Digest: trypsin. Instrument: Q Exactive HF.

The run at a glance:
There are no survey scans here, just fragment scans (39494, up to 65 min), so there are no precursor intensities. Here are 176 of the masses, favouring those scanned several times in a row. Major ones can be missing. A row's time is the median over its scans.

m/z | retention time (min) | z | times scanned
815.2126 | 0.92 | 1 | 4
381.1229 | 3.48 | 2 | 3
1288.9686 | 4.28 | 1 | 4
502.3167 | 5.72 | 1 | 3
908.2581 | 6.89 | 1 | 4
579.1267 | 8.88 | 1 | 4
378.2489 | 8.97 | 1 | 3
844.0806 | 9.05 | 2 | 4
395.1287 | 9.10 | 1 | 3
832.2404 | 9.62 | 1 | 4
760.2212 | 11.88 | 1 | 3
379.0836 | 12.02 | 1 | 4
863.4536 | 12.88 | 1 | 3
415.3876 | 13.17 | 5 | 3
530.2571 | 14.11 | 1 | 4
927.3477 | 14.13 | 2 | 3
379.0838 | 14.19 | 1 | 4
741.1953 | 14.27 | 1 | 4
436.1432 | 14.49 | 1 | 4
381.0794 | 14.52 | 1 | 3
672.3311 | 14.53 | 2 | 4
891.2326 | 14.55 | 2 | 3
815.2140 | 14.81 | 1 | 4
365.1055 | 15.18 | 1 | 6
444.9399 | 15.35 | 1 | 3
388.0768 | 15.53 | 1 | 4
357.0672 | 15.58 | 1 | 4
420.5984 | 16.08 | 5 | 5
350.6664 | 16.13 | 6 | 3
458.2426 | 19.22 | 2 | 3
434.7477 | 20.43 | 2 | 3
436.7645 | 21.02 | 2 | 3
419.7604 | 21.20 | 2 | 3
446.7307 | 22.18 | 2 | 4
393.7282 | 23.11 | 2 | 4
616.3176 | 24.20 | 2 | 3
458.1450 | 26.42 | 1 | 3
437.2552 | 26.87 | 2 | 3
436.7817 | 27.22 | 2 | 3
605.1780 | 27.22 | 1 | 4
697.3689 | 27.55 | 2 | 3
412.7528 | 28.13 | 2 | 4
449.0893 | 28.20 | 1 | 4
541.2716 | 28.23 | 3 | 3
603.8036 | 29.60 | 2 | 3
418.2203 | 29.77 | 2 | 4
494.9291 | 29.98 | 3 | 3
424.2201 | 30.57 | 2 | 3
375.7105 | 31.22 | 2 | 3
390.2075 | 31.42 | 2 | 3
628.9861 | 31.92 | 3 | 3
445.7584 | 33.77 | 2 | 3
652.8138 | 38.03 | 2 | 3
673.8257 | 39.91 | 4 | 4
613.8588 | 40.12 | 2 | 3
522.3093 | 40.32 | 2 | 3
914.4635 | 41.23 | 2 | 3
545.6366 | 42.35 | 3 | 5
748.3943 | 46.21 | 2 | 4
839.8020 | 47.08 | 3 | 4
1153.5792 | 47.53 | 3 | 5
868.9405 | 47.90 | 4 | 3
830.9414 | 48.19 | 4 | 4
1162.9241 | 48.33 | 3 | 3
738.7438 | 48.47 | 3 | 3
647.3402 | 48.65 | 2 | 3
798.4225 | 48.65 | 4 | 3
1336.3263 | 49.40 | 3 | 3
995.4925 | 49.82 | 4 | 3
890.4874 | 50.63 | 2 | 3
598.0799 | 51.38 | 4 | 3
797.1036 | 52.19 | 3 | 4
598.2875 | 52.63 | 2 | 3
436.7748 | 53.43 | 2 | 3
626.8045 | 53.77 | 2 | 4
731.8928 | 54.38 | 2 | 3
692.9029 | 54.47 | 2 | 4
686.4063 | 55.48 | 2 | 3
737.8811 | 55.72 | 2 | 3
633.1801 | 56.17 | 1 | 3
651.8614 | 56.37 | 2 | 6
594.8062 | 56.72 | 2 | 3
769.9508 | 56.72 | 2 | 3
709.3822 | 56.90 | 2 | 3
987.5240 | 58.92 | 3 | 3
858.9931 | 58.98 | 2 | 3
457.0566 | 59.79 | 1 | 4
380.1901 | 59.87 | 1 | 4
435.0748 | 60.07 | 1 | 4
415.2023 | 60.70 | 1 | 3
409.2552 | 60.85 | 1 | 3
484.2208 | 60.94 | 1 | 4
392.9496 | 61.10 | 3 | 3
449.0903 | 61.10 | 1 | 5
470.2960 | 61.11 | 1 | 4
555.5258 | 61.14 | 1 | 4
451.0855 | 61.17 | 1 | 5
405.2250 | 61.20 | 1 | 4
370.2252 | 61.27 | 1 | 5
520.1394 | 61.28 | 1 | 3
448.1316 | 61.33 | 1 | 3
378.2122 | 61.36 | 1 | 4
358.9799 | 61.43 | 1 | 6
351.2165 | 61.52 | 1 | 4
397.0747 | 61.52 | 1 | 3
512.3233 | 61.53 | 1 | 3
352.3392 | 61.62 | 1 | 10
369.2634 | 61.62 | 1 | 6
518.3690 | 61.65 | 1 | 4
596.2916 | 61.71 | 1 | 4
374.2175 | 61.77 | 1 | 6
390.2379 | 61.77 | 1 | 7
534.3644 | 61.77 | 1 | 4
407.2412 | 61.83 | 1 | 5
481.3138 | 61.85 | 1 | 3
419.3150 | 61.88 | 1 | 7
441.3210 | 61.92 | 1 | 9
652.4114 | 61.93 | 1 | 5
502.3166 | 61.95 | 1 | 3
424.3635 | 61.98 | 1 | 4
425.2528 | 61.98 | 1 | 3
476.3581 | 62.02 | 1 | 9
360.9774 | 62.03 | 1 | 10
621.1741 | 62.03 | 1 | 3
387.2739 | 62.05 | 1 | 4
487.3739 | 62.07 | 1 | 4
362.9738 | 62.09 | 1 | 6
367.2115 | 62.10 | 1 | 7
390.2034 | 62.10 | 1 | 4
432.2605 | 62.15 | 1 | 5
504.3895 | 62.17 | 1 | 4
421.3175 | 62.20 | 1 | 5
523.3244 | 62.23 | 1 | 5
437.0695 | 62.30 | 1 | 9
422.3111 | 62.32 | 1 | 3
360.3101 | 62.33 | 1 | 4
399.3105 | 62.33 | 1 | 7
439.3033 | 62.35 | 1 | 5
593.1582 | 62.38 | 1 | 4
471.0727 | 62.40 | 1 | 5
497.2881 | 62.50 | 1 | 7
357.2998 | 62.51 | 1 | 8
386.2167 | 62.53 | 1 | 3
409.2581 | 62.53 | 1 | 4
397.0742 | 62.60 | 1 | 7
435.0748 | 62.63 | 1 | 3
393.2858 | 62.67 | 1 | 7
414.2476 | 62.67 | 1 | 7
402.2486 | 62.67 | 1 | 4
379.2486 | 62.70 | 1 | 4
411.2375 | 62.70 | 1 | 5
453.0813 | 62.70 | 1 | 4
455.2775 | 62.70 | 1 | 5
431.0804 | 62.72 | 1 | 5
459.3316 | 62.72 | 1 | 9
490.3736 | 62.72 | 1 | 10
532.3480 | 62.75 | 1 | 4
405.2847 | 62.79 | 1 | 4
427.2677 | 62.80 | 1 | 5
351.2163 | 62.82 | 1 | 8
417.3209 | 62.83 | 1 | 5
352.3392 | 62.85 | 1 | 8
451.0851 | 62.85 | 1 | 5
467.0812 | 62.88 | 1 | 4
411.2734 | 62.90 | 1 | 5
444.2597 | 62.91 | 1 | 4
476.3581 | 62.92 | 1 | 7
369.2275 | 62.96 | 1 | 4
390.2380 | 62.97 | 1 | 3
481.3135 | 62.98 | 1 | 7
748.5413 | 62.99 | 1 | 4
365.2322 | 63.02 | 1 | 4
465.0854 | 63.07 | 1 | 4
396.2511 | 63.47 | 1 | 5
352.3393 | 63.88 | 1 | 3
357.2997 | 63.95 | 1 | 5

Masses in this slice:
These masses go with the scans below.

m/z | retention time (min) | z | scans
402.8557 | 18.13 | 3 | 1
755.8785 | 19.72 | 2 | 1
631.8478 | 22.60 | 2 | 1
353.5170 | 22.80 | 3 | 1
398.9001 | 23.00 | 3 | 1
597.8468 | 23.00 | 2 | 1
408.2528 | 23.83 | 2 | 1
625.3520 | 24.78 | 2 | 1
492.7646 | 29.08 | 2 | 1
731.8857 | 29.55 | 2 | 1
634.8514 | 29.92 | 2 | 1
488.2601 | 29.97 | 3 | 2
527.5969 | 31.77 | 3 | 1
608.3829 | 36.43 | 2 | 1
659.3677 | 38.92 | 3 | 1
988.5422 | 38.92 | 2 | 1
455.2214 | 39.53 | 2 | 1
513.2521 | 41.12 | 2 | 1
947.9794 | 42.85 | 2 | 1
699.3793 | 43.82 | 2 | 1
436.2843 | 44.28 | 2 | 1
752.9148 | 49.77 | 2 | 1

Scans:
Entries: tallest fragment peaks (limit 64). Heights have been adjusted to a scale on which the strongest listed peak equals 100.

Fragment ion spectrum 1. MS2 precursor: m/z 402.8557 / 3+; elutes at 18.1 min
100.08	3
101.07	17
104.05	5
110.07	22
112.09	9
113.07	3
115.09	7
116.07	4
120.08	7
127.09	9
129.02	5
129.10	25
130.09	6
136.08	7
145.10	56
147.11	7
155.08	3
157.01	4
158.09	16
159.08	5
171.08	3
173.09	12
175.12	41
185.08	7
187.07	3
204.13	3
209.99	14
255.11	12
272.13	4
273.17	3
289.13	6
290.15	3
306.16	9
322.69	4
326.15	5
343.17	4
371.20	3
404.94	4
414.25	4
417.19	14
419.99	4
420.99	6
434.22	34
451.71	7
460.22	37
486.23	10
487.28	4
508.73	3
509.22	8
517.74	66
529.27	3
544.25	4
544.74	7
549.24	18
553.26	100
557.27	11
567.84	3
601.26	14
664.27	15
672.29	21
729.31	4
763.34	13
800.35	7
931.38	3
Peak identities: 175.12 (y1), 306.16 (y2), 434.22 (y3), 549.24 (y4), 664.27 (y5), 763.34 (y6), 460.22 (y7(2+)), 517.74 (y8(2+)), 553.26 (y9(2+)), 173.09 (b2), 158.09 (y1-17), 289.13 (y2-17), 417.19 (y3-17), 451.71 (y7-17(2+)), 508.73 (y8-18(2+)), 509.22 (y8-17(2+)), 544.25 (y9-18(2+)), 544.74 (y9-17(2+)), 155.08 (b2-18), 145.10 (a2), 159.08 (int(AD-28)), 187.07 (int(AD)), 272.13 (int(DR)), 343.17 (int(ADR)), 371.20 (int(DRV)), 486.23 (int(DRVD)), 101.07 (Imm-Q), 104.05 (Imm-M), 112.09 (Imm-R-17)
Top hit: TADRVDDQMR
Reliability: almost certain, 99%

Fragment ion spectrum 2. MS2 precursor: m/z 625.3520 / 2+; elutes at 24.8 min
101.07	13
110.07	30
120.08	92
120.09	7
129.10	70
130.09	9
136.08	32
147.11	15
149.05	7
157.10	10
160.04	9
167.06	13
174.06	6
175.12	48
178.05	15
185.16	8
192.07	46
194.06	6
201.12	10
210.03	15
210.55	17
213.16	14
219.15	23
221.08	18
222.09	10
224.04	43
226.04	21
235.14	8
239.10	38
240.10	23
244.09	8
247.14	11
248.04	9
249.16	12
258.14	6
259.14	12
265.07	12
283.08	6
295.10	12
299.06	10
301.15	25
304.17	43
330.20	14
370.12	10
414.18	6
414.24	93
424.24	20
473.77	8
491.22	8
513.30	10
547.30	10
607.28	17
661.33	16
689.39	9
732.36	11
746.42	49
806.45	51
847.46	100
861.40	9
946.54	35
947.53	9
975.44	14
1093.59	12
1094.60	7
Peak identities: 175.12 (y1), 689.39 (y6), 746.42 (y7), 847.46 (y8), 424.24 (y8(2+)), 946.54 (y9), 473.77 (y9(2+)), 1093.59 (y10), 547.30 (y10(2+)), 157.10 (b2), 304.17 (b3), 129.10 (a2), 258.14 (int(VTG)), 120.08 (Imm-F)
Top hit: GVFVTGSEVAKR
Reliability: highly likely, 90%

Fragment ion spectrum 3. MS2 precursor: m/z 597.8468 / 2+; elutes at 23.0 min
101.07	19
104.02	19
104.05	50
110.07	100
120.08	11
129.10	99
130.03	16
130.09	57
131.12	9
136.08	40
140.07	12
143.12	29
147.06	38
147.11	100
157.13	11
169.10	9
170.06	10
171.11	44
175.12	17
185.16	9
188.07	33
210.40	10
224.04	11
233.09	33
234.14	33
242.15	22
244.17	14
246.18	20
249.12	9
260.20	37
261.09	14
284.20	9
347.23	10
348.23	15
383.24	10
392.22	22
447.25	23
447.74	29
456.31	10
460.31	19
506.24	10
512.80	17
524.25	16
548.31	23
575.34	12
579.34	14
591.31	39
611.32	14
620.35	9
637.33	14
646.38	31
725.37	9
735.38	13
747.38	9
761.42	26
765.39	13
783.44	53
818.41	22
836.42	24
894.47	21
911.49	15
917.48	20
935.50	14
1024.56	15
Peak identities: 147.11 (y1), 260.20 (y2), 460.31 (y4), 575.34 (y5), 646.38 (y6), 783.44 (y7), 392.22 (y7(2+)), 911.49 (y8), 512.80 (y9(2+)), 548.31 (y10(2+)), 171.11 (b2), 284.20 (b3), 620.35 (b6), 735.38 (b7), 836.42 (b8), 935.50 (b9), 129.10 (y1-18), 130.09 (y1-17), 894.47 (y8-17), 447.25 (y8-18(2+)), 447.74 (y8-17(2+)), 818.41 (b8-18), 917.48 (b9-18), 143.12 (a2), 242.15 (int(IQ)), 101.07 (Imm-Q), 110.07 (Imm-H)
Top hit: VAIQHADTVIK
Reliability: almost certain, 99%

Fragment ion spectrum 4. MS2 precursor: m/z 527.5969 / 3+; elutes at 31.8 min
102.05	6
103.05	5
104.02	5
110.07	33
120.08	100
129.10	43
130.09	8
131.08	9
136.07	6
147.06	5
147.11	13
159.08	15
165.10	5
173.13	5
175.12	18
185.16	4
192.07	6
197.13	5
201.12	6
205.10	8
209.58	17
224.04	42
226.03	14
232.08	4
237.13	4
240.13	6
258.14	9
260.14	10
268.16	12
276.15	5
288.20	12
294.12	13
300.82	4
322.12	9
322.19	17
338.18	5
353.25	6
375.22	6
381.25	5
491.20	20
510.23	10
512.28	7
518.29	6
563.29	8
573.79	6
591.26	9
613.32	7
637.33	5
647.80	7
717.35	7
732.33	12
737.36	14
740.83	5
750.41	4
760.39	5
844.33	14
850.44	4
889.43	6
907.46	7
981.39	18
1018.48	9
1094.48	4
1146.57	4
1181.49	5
Peak identities: 147.11 (y1), 276.15 (y2), 375.22 (y3), 512.28 (y4), 613.32 (y5), 760.39 (y6), 889.43 (y7), 1018.48 (y8), 1146.57 (y9), 573.79 (y9(2+)), 717.35 (y11(2+)), 322.12 (b2), 563.29 (b4), 129.10 (y1-18), 130.09 (y1-17), 258.14 (y2-18), 294.12 (a2), 338.18 (int(THV)), 102.05 (Imm-E), 110.07 (Imm-H), 120.08 (Imm-F)
Top hit: FC[+71.0371]IKEEFTHVEK
Reliability: highly likely, 90%

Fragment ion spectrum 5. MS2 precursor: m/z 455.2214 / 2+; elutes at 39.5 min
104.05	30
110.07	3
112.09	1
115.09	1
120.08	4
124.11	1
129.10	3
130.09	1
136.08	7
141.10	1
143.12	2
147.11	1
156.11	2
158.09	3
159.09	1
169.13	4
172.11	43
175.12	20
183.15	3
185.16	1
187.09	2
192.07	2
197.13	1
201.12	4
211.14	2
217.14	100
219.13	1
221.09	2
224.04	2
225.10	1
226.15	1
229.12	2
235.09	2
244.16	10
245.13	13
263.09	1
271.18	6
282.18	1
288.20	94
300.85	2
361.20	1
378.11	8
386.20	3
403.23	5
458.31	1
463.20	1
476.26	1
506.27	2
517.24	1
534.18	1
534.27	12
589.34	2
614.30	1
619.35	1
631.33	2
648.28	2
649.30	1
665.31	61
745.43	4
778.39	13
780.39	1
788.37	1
Peak identities: 175.12 (y1), 288.20 (y2), 403.23 (y3), 534.27 (y4), 665.31 (y5), 778.39 (y6), 245.13 (b2), 158.09 (y1-17), 271.18 (y2-17), 386.20 (y3-17), 517.24 (y4-17), 648.28 (y5-17), 217.14 (a2), 201.12 (int(DI-28)), 229.12 (int(DI)), 235.09 (int(MM-28)), 263.09 (int(MM)), 378.11 (int(MMD)), 104.05 (Imm-M), 112.09 (Imm-R-17)
Top hit: MIMMDIR
Reliability: almost certain, 99%

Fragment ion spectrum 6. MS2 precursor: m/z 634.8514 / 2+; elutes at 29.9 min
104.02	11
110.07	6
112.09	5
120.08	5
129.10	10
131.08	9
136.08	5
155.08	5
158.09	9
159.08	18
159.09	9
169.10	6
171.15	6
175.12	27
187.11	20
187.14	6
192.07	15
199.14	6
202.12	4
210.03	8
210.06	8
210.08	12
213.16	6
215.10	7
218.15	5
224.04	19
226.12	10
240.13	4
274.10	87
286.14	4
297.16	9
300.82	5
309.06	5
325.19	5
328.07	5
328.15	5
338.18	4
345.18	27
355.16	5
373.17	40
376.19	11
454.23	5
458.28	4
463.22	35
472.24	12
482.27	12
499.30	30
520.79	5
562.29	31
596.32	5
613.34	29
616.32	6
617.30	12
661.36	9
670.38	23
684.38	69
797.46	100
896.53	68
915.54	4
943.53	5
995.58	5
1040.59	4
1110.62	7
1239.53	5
Peak identities: 175.12 (y1), 499.30 (y4), 613.34 (y5), 684.38 (y6), 797.46 (y7), 896.53 (y8), 995.58 (y9), 1110.62 (y10), 159.08 (b2), 274.10 (b3), 373.17 (b4), 472.24 (b5), 158.09 (y1-17), 482.27 (y4-17), 596.32 (y5-17), 355.16 (b4-18), 454.23 (b5-18), 131.08 (a2), 345.18 (a4), 171.15 (int(VV-28)), 187.11 (int(DV-28)), 199.14 (int(VV)), 213.16 (int(VL)), 215.10 (int(DV)), 226.12 (int(PQ)), 325.19 (int(PQV)), 112.09 (Imm-R-17)
Top hit: SADVVLANPQVR
Reliability: almost certain, 99%
Another precursor seems to contribute: GGGGGGFRGFSSGSAVVSGGSR (3+, m/z 633.97): 376.19 (y4), 463.22 (y5), 562.29 (y6), 661.36 (y7)

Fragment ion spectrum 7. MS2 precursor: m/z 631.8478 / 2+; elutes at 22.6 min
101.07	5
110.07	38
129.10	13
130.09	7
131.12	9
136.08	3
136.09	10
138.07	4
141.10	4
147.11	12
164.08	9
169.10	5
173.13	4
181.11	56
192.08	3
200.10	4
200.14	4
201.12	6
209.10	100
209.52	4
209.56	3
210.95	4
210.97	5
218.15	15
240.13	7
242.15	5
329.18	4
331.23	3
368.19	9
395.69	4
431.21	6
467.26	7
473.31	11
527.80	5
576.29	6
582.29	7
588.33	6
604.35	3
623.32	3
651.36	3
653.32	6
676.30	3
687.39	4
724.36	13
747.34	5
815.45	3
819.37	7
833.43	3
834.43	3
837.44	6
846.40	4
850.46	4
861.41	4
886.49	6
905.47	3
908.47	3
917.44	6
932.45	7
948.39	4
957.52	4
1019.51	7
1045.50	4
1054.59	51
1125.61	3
Peak identities: 147.11 (y1), 218.15 (y2), 331.23 (y3), 473.31 (y5), 588.33 (y6), 687.39 (y7), 815.45 (y8), 886.49 (y9), 957.52 (y10), 1054.59 (y11), 527.80 (y11(2+)), 1125.61 (y12), 209.10 (b2), 576.29 (b6), 395.69 (b8(2+)), 861.41 (b9), 431.21 (b9(2+)), 932.45 (b10), 129.10 (y1-18), 130.09 (y1-17), 200.14 (y2-18), 201.12 (y2-17), 329.18 (b7-18(2+)), 181.11 (a2), 623.32 (prec-17(2+)), 141.10 (int(AP-28)), 169.10 (int(AP)), 200.10 (int(AQ)), 240.13 (int(APA)), 368.19 (int(PAAQ)), 467.26 (int(PAAQV)), 582.29 (int(PAAQVD)), 101.07 (Imm-Q), 110.07 (Imm-H)
Top hit: HAPAAQVDAALAK
Reliability: almost certain, 99%

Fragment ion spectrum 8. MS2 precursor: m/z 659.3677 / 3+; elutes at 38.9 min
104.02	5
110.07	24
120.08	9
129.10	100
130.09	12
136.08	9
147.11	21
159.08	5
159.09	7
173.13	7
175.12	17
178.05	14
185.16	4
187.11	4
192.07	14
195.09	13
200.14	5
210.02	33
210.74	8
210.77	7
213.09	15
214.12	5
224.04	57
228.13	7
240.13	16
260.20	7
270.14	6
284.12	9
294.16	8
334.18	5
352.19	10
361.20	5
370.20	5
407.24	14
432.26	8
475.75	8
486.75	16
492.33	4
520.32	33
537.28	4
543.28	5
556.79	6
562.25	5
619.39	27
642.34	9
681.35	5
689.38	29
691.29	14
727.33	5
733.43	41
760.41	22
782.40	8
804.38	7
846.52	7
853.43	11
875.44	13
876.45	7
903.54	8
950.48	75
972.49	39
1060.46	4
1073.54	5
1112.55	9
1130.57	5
Peak identities: 147.11 (y1), 689.38 (y7), 760.41 (y8), 875.44 (y9), 972.49 (y10), 486.75 (y10(2+)), 1073.54 (y11), 537.28 (y11(2+)), 1130.57 (y12), 195.09 (b2), 294.16 (b3), 407.24 (b4), 520.32 (b5), 619.39 (b6), 733.43 (b7), 846.52 (b8), 903.54 (b9), 129.10 (y1-18), 130.09 (y1-17), 1112.55 (y12-18), 556.79 (y12-18(2+)), 492.33 (a5), 270.14 (int(APT)), 284.12 (int(PDA)), 110.07 (Imm-H)
Top hit: HGVLLVNLGTPDAPTSSAVK
Reliability: almost certain, 99%

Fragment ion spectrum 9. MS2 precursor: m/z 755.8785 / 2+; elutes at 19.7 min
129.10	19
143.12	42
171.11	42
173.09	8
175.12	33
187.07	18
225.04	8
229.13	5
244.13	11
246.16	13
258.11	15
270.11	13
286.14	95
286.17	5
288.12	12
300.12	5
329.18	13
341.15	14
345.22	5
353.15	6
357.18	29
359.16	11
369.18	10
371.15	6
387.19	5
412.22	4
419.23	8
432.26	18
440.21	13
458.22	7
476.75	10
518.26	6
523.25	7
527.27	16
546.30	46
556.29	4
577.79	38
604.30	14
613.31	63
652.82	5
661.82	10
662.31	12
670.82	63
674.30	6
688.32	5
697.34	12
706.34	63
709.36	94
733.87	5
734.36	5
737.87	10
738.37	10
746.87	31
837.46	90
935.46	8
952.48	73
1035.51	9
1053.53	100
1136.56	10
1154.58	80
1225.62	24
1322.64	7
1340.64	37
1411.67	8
Peak identities: 175.12 (y1), 246.16 (y2), 345.22 (y3), 432.26 (y4), 546.30 (y5), 709.36 (y6), 837.46 (y7), 419.23 (y7(2+)), 952.48 (y8), 476.75 (y8(2+)), 1053.53 (y9), 527.27 (y9(2+)), 1154.58 (y10), 577.79 (y10(2+)), 1225.62 (y11), 613.31 (y11(2+)), 1340.64 (y12), 670.82 (y12(2+)), 1411.67 (y13), 706.34 (y13(2+)), 171.11 (b2), 286.14 (b3), 357.18 (b4), 458.22 (b5), 674.30 (b7), 229.13 (y2-17), 935.46 (y8-17), 1035.51 (y9-18), 518.26 (y9-18(2+)), 1136.56 (y10-18), 604.30 (y11-18(2+)), 1322.64 (y12-18), 661.82 (y12-18(2+)), 662.31 (y12-17(2+)), 697.34 (y13-18(2+)), 440.21 (b5-18), 143.12 (a2), 329.18 (a4), 746.87 (prec-18(2+)), 173.09 (int(AT)), 187.07 (int(AD)), 244.13 (int(DK)), 258.11 (int(ADA)), 270.11 (int(DAT-18)), 288.12 (int(DAT)), 359.16 (int(ADAT))
Top hit: VADATTDKYNSVAR
Reliability: almost certain, 99%

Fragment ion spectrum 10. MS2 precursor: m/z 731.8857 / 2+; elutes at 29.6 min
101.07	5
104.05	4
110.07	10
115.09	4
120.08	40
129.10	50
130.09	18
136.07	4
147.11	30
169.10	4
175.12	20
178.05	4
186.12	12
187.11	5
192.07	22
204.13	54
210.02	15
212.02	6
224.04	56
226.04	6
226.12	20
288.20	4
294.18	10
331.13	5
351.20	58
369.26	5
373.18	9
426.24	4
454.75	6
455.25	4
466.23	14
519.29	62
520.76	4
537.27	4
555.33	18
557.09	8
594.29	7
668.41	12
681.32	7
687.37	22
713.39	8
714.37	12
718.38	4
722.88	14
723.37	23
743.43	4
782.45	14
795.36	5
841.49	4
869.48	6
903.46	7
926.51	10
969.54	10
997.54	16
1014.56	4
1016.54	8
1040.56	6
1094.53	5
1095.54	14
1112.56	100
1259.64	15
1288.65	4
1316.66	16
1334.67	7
Peak identities: 147.11 (y1), 204.13 (y2), 351.20 (y3), 466.23 (y4), 537.27 (y5), 594.29 (y6), 681.32 (y7), 795.36 (y8), 1094.53 (y11), 369.26 (b3), 555.33 (b5), 668.41 (b6), 782.45 (b7), 869.48 (b8), 926.51 (b9), 997.54 (b10), 1112.56 (b11), 1259.64 (b12), 1316.66 (b13), 129.10 (y1-18), 130.09 (y1-17), 186.12 (y2-18), 187.11 (y2-17), 1288.65 (y13-18), 426.24 (b8-18(2+)), 454.75 (b9-18(2+)), 455.25 (b9-17(2+)), 1095.54 (b11-17), 841.49 (a8), 969.54 (a10), 722.88 (prec-18(2+)), 723.37 (prec-17(2+)), 331.13 (int(SGAD)), 120.08 (Imm-F)
Top hit: RLVGEINSGADFGK
Reliability: almost certain, 99%

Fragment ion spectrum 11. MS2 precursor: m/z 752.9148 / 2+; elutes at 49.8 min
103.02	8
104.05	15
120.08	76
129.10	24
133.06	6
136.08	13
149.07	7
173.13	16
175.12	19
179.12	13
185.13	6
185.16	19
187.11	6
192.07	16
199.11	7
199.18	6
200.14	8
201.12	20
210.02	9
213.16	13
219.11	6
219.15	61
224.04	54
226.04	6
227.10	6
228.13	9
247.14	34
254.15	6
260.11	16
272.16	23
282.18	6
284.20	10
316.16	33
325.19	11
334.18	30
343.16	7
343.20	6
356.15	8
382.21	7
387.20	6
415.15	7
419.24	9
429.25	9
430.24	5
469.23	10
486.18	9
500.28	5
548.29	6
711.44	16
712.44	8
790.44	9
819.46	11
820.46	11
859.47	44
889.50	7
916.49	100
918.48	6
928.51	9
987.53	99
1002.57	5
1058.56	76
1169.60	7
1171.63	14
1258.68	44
Peak identities: 175.12 (y1), 548.29 (y4), 859.47 (y7), 430.24 (y7(2+)), 916.49 (y8), 987.53 (y9), 1058.56 (y10), 1258.68 (y12), 247.14 (b2), 334.18 (b3), 316.16 (b3-18), 429.25 (b4-18), 500.28 (b5-18), 219.15 (a2), 173.13 (int(SL-28)), 185.13 (int(LA)), 187.11 (int(VS)), 199.11 (int(PT)), 201.12 (int(SL)), 254.15 (int(SLA-18)), 272.16 (int(SLA)), 343.20 (int(SLAA)), 104.05 (Imm-M), 120.08 (Imm-F)
Top hit: FVSLAAGPTLEIMR
Reliability: almost certain, 99%

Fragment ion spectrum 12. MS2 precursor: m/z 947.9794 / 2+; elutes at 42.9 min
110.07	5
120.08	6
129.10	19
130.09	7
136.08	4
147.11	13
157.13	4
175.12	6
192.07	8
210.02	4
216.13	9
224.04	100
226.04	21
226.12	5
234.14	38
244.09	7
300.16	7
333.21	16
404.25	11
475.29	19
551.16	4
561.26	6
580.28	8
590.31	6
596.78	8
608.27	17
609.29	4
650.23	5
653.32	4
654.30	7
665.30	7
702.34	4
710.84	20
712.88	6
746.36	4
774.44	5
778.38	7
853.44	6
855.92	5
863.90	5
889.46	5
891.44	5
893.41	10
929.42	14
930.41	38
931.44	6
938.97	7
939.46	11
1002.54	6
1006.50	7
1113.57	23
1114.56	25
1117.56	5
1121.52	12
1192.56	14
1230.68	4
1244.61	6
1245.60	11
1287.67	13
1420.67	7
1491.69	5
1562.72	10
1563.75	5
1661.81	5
Peak identities: 147.11 (y1), 234.14 (y2), 333.21 (y3), 404.25 (y4), 475.29 (y5), 590.31 (y6), 774.44 (y8), 889.46 (y9), 1002.54 (y10), 1117.56 (y11), 1287.67 (y13), 712.88 (y14(2+)), 855.92 (y17(2+)), 891.44 (y18(2+)), 608.27 (b6), 665.30 (b7), 778.38 (b8), 893.41 (b9), 1006.50 (b10), 1121.52 (b11), 561.26 (b11(2+)), 1192.56 (b12), 596.78 (b12(2+)), 653.32 (b13(2+)), 1420.67 (b14), 710.84 (b14(2+)), 1491.69 (b15), 746.36 (b15(2+)), 1562.72 (b16), 1661.81 (b17), 129.10 (y1-18), 130.09 (y1-17), 216.13 (y2-18), 702.34 (b14-17(2+)), 157.13 (a2), 580.28 (a6), 938.97 (prec-18(2+)), 939.46 (prec-17(2+)), 244.09 (int(AGD)), 300.16 (int(IDA)), 110.07 (Imm-H)
Top hit: LAGDNHGLDIDALDAAVSK
Reliability: almost certain, 99%

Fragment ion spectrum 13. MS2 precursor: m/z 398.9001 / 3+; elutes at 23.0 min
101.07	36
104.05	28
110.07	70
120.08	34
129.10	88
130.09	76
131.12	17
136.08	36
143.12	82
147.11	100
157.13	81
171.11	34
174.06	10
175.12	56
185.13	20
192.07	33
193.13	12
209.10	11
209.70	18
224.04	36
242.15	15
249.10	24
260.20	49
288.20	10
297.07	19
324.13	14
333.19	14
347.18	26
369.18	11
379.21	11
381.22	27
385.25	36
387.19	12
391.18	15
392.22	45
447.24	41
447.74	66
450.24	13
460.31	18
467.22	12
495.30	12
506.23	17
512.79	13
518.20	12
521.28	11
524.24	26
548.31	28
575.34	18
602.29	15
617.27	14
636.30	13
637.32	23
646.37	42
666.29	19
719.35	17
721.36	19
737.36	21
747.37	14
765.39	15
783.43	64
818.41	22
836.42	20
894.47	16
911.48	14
The same neutral mass as scan 3, in a different charge state and at about the same time. Recurring here: that scan's y4, y5, y6, y7, y7(2+), y8, y9(2+) and y10(2+).
Peak identities: 147.11 (y1), 260.20 (y2), 460.31 (y4), 575.34 (y5), 646.37 (y6), 783.43 (y7), 392.22 (y7(2+)), 911.48 (y8), 512.79 (y9(2+)), 548.31 (y10(2+)), 171.11 (b2), 836.42 (b8), 129.10 (y1-18), 130.09 (y1-17), 894.47 (y8-17), 447.24 (y8-18(2+)), 447.74 (y8-17(2+)), 818.41 (b8-18), 143.12 (a2), 157.13 (int(AI-28)), 185.13 (int(AI)), 209.10 (int(HA)), 242.15 (int(IQ)), 379.21 (int(IQH)), 387.19 (int(ADTV)), 450.24 (int(AIQH)), 101.07 (Imm-Q), 110.07 (Imm-H)
Top hit: VAIQHADTVIK
Reliability: almost certain, 99%

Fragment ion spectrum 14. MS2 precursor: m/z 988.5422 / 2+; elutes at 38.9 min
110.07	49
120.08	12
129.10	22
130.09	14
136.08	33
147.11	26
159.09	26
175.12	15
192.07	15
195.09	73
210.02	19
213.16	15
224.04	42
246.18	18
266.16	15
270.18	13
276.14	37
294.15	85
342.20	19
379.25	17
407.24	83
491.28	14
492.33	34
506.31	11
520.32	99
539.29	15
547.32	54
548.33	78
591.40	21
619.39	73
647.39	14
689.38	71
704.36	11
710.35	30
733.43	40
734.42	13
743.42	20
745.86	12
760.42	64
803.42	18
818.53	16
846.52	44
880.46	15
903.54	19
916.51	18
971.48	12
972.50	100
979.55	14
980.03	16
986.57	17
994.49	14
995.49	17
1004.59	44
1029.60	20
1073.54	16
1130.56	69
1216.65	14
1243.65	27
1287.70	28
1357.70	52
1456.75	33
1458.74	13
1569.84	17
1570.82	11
Same neutral mass as scan 8, at another charge and at about the same time. The peaks in common include scan 8's b8, b9, y1, y7, y8, y10, y11 and y12.
Peak identities: 147.11 (y1), 246.18 (y2), 491.28 (y5), 689.38 (y7), 760.42 (y8), 972.50 (y10), 1073.54 (y11), 1130.56 (y12), 1243.65 (y13), 1357.70 (y14), 1456.75 (y15), 1569.84 (y16), 195.09 (b2), 294.15 (b3), 407.24 (b4), 520.32 (b5), 619.39 (b6), 733.43 (b7), 846.52 (b8), 903.54 (b9), 1004.59 (b10), 1287.70 (b13), 129.10 (y1-18), 130.09 (y1-17), 276.14 (b3-18), 986.57 (b10-18), 266.16 (a3), 379.25 (a4), 492.33 (a5), 591.40 (a6), 818.53 (a8), 980.03 (prec-17(2+)), 213.16 (int(VL)), 270.18 (int(GVL)), 110.07 (Imm-H)
Top hit: HGVLLVNLGTPDAPTSSAVK
Reliability: almost certain, 99%

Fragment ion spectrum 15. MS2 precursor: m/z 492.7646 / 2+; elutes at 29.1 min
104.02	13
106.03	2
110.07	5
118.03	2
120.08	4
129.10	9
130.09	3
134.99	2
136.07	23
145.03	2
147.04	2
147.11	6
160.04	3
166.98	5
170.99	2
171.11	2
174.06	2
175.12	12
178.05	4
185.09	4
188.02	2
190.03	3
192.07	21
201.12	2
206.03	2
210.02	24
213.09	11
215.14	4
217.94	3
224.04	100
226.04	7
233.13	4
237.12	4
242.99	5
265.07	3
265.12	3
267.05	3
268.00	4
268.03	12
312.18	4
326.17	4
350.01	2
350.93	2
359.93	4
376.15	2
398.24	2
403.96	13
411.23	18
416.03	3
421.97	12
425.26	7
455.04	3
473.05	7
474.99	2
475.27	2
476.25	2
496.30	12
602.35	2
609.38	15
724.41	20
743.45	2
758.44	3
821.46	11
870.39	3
Peak identities: 175.12 (y1), 312.18 (y2), 425.26 (y3), 496.30 (y4), 609.38 (y5), 724.41 (y6), 821.46 (y7), 411.23 (y7(2+)), 376.15 (b3), 233.13 (a2), 326.17 (int(PDL)), 110.07 (Imm-H), 136.07 (Imm-Y)
Top hit: YPDLALHR
Reliability: almost certain, 99%

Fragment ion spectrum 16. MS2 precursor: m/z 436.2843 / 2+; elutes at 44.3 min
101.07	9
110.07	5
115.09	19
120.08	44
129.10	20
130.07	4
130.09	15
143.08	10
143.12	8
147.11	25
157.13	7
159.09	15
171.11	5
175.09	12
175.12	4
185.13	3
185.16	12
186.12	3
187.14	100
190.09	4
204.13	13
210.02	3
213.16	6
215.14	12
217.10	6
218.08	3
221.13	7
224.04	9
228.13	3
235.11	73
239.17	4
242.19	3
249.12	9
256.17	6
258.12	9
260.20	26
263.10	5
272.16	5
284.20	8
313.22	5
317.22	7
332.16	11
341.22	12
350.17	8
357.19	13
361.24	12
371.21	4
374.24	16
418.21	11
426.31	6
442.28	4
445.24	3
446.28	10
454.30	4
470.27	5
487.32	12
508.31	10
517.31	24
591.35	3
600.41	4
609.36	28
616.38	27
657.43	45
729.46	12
Peak identities: 147.11 (y1), 204.13 (y2), 317.22 (y3), 374.24 (y4), 487.32 (y5), 600.41 (y6), 657.43 (y7), 215.14 (b2), 272.16 (b3), 129.10 (y1-18), 130.09 (y1-17), 186.12 (y2-18), 187.14 (a2), 228.13 (int(GLG)), 284.20 (int(LGL)), 341.22 (int(GLLG))
Top hit: TLGLLGLGK
Reliability: almost certain, 99%

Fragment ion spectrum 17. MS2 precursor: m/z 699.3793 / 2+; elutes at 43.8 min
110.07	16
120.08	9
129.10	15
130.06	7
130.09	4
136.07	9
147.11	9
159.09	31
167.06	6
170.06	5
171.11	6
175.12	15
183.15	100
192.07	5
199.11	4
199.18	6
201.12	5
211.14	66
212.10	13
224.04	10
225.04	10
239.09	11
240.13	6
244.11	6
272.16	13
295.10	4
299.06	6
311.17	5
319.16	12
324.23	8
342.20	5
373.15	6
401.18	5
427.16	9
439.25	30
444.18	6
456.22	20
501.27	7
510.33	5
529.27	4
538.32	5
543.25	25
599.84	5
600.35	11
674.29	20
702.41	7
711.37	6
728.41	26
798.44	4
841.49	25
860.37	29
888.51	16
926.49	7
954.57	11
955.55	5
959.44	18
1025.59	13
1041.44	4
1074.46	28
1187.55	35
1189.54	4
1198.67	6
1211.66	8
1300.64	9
Peak identities: 175.12 (y1), 501.27 (y4), 600.35 (y5), 728.41 (y6), 841.49 (y7), 954.57 (y8), 1025.59 (y9), 1211.66 (y11), 244.11 (b2), 373.15 (b3), 444.18 (b4), 711.37 (y6-17), 159.09 (Imm-W)
Top hit: WGEALIQVTQPR
Reliability: almost certain, 99%

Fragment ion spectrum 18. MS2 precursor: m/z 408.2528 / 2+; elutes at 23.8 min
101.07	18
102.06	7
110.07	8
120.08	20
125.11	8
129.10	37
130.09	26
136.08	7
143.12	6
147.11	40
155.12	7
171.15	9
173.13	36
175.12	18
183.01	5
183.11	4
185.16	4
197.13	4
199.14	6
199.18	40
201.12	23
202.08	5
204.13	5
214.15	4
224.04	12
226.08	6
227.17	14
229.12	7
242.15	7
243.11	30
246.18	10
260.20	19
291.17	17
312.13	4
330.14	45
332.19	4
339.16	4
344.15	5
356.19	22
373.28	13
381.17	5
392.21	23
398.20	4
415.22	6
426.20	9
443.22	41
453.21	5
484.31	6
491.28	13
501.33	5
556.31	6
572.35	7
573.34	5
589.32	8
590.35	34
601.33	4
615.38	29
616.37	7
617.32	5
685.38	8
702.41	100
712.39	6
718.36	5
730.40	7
Peak identities: 147.11 (y1), 260.20 (y2), 373.28 (y3), 615.38 (y5), 702.41 (y6), 201.12 (b2), 443.22 (b4), 556.31 (b5), 129.10 (y1-18), 130.09 (y1-17), 484.31 (y4-17), 685.38 (y6-17), 183.11 (b2-18), 426.20 (b4-17), 173.13 (a2), 312.13 (int(SNQ-18)), 330.14 (int(SNQ)), 356.19 (int(NQI)), 101.07 (Imm-Q)
Top hit: LSNQIIK
Reliability: highly likely, 95%
Another precursor seems to contribute: IIVVTSGK (2+, m/z 408.76): 204.13 (y2), 227.17 (b2), 291.17 (y3), 392.21 (y4), 491.28 (y5), 590.35 (y6)

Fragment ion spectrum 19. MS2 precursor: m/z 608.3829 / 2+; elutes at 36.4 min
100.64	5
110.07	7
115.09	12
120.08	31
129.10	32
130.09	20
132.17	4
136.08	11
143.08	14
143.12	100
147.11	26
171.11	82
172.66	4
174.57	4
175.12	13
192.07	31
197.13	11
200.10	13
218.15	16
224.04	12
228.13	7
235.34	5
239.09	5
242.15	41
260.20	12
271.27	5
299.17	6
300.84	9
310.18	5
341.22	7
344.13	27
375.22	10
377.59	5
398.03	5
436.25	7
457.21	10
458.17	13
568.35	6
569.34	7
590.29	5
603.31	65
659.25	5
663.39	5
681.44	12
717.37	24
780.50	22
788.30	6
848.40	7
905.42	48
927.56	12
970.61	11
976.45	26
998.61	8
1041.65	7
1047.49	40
Peak identities: 147.11 (y1), 218.15 (y2), 436.25 (y4), 568.35 (b5), 681.44 (b6), 341.22 (b6(2+)), 780.50 (b7), 927.56 (b8), 998.61 (b9), 129.10 (y1-18), 130.09 (y1-17), 970.61 (a9), 120.08 (Imm-F)
Top hit: RLVQALVFAAK
Reliability: almost certain, 99%

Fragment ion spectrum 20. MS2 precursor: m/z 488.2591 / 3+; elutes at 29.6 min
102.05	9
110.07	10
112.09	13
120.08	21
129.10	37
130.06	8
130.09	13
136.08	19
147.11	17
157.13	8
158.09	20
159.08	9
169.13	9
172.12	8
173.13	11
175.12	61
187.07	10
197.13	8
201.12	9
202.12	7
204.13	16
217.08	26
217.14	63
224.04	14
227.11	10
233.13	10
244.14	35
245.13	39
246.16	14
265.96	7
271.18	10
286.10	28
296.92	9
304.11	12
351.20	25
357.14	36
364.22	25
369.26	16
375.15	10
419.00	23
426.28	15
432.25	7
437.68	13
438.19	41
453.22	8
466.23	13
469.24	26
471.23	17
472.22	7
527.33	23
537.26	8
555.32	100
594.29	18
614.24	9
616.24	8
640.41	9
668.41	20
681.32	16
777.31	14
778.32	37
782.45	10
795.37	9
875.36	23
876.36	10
The same neutral mass as scan 10, at another charge and at about the same time. The peaks in common include scan 10's y1, y2, y3, y4, y5, y6, y7 and y8.
Peak identities: 147.11 (y1), 204.13 (y2), 351.20 (y3), 466.23 (y4), 537.26 (y5), 594.29 (y6), 681.32 (y7), 795.37 (y8), 369.26 (b3), 426.28 (b4), 555.32 (b5), 668.41 (b6), 782.45 (b7), 129.10 (y1-18), 130.09 (y1-17), 527.33 (a5), 640.41 (a6), 102.05 (Imm-E), 112.09 (Imm-R-17), 120.08 (Imm-F)
Top hit: RLVGEINSGADFGK
Reliability: almost certain, 99%

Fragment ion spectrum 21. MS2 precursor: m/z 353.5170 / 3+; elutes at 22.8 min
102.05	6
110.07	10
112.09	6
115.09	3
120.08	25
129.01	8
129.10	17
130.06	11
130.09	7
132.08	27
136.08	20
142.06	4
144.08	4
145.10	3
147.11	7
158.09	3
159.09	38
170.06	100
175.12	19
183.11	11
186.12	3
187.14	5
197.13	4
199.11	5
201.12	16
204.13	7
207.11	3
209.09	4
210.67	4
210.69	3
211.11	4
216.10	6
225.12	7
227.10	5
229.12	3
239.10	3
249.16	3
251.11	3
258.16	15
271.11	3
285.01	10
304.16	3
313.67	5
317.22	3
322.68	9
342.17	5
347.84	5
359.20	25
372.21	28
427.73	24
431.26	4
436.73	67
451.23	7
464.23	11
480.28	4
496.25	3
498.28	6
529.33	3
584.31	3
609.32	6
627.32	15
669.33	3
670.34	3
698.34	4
Peak identities: 175.12 (y1), 359.20 (y3), 258.16 (y4(2+)), 322.68 (y5(2+)), 372.21 (y6(2+)), 436.73 (y7(2+)), 158.09 (y1-17), 342.17 (y3-17), 498.28 (y4-17), 627.32 (y5-17), 313.67 (y5-18(2+)), 427.73 (y7-18(2+)), 347.84 (prec-17(3+)), 102.05 (Imm-E), 112.09 (Imm-R-17), 159.09 (Imm-W)
Top hit: WEVERPSR
Reliability: almost certain, 99%

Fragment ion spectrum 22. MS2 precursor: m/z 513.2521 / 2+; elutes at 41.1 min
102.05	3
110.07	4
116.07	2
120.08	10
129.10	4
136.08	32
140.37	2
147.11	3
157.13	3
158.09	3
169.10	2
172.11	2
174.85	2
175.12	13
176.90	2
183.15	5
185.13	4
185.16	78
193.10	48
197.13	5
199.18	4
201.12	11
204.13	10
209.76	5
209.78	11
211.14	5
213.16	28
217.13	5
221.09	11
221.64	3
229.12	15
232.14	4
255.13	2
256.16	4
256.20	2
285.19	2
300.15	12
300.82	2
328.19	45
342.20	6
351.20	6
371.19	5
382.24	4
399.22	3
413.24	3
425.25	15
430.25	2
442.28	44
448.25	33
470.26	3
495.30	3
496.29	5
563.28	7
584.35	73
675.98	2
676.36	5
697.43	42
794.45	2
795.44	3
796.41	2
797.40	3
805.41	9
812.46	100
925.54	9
Peak identities: 147.11 (y1), 204.13 (y2), 351.20 (y3), 448.25 (y4), 563.28 (y5), 676.36 (y6), 805.41 (y7), 221.09 (b2), 129.10 (y1-18), 430.25 (y4-18), 193.10 (a2), 102.05 (Imm-E), 120.08 (Imm-F), 136.08 (Imm-Y)
Top hit: GYEIDPFGK
Reliability: almost certain, 99%
Another precursor seems to contribute: VLDLAAPIGR (2+, m/z 512.81): 175.12 (y1), 213.16 (b2), 232.14 (y2), 328.19 (b3), 442.28 (y4), 584.35 (y6), 697.43 (y7), 812.46 (y8), 925.54 (y9)

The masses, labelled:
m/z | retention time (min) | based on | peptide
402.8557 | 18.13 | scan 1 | TADRVDDQMR
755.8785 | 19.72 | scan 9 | VADATTDKYNSVAR
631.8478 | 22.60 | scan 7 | HAPAAQVDAALAK
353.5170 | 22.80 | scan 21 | WEVERPSR
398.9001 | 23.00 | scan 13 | VAIQHADTVIK
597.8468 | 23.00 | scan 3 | VAIQHADTVIK
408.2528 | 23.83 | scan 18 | LSNQIIK
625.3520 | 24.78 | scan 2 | GVFVTGSEVAKR
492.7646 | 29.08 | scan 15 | YPDLALHR
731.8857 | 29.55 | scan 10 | RLVGEINSGADFGK
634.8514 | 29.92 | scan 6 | SADVVLANPQVR
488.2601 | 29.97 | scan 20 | RLVGEINSGADFGK
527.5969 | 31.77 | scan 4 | FC[+71.0371]IKEEFTHVEK
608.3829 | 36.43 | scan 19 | RLVQALVFAAK
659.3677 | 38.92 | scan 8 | HGVLLVNLGTPDAPTSSAVK
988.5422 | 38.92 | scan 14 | HGVLLVNLGTPDAPTSSAVK
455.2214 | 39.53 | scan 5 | MIMMDIR
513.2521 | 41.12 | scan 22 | GYEIDPFGK
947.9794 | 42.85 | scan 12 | LAGDNHGLDIDALDAAVSK
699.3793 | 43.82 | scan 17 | WGEALIQVTQPR
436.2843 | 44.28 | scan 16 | TLGLLGLGK
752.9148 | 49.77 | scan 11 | FVSLAAGPTLEIMR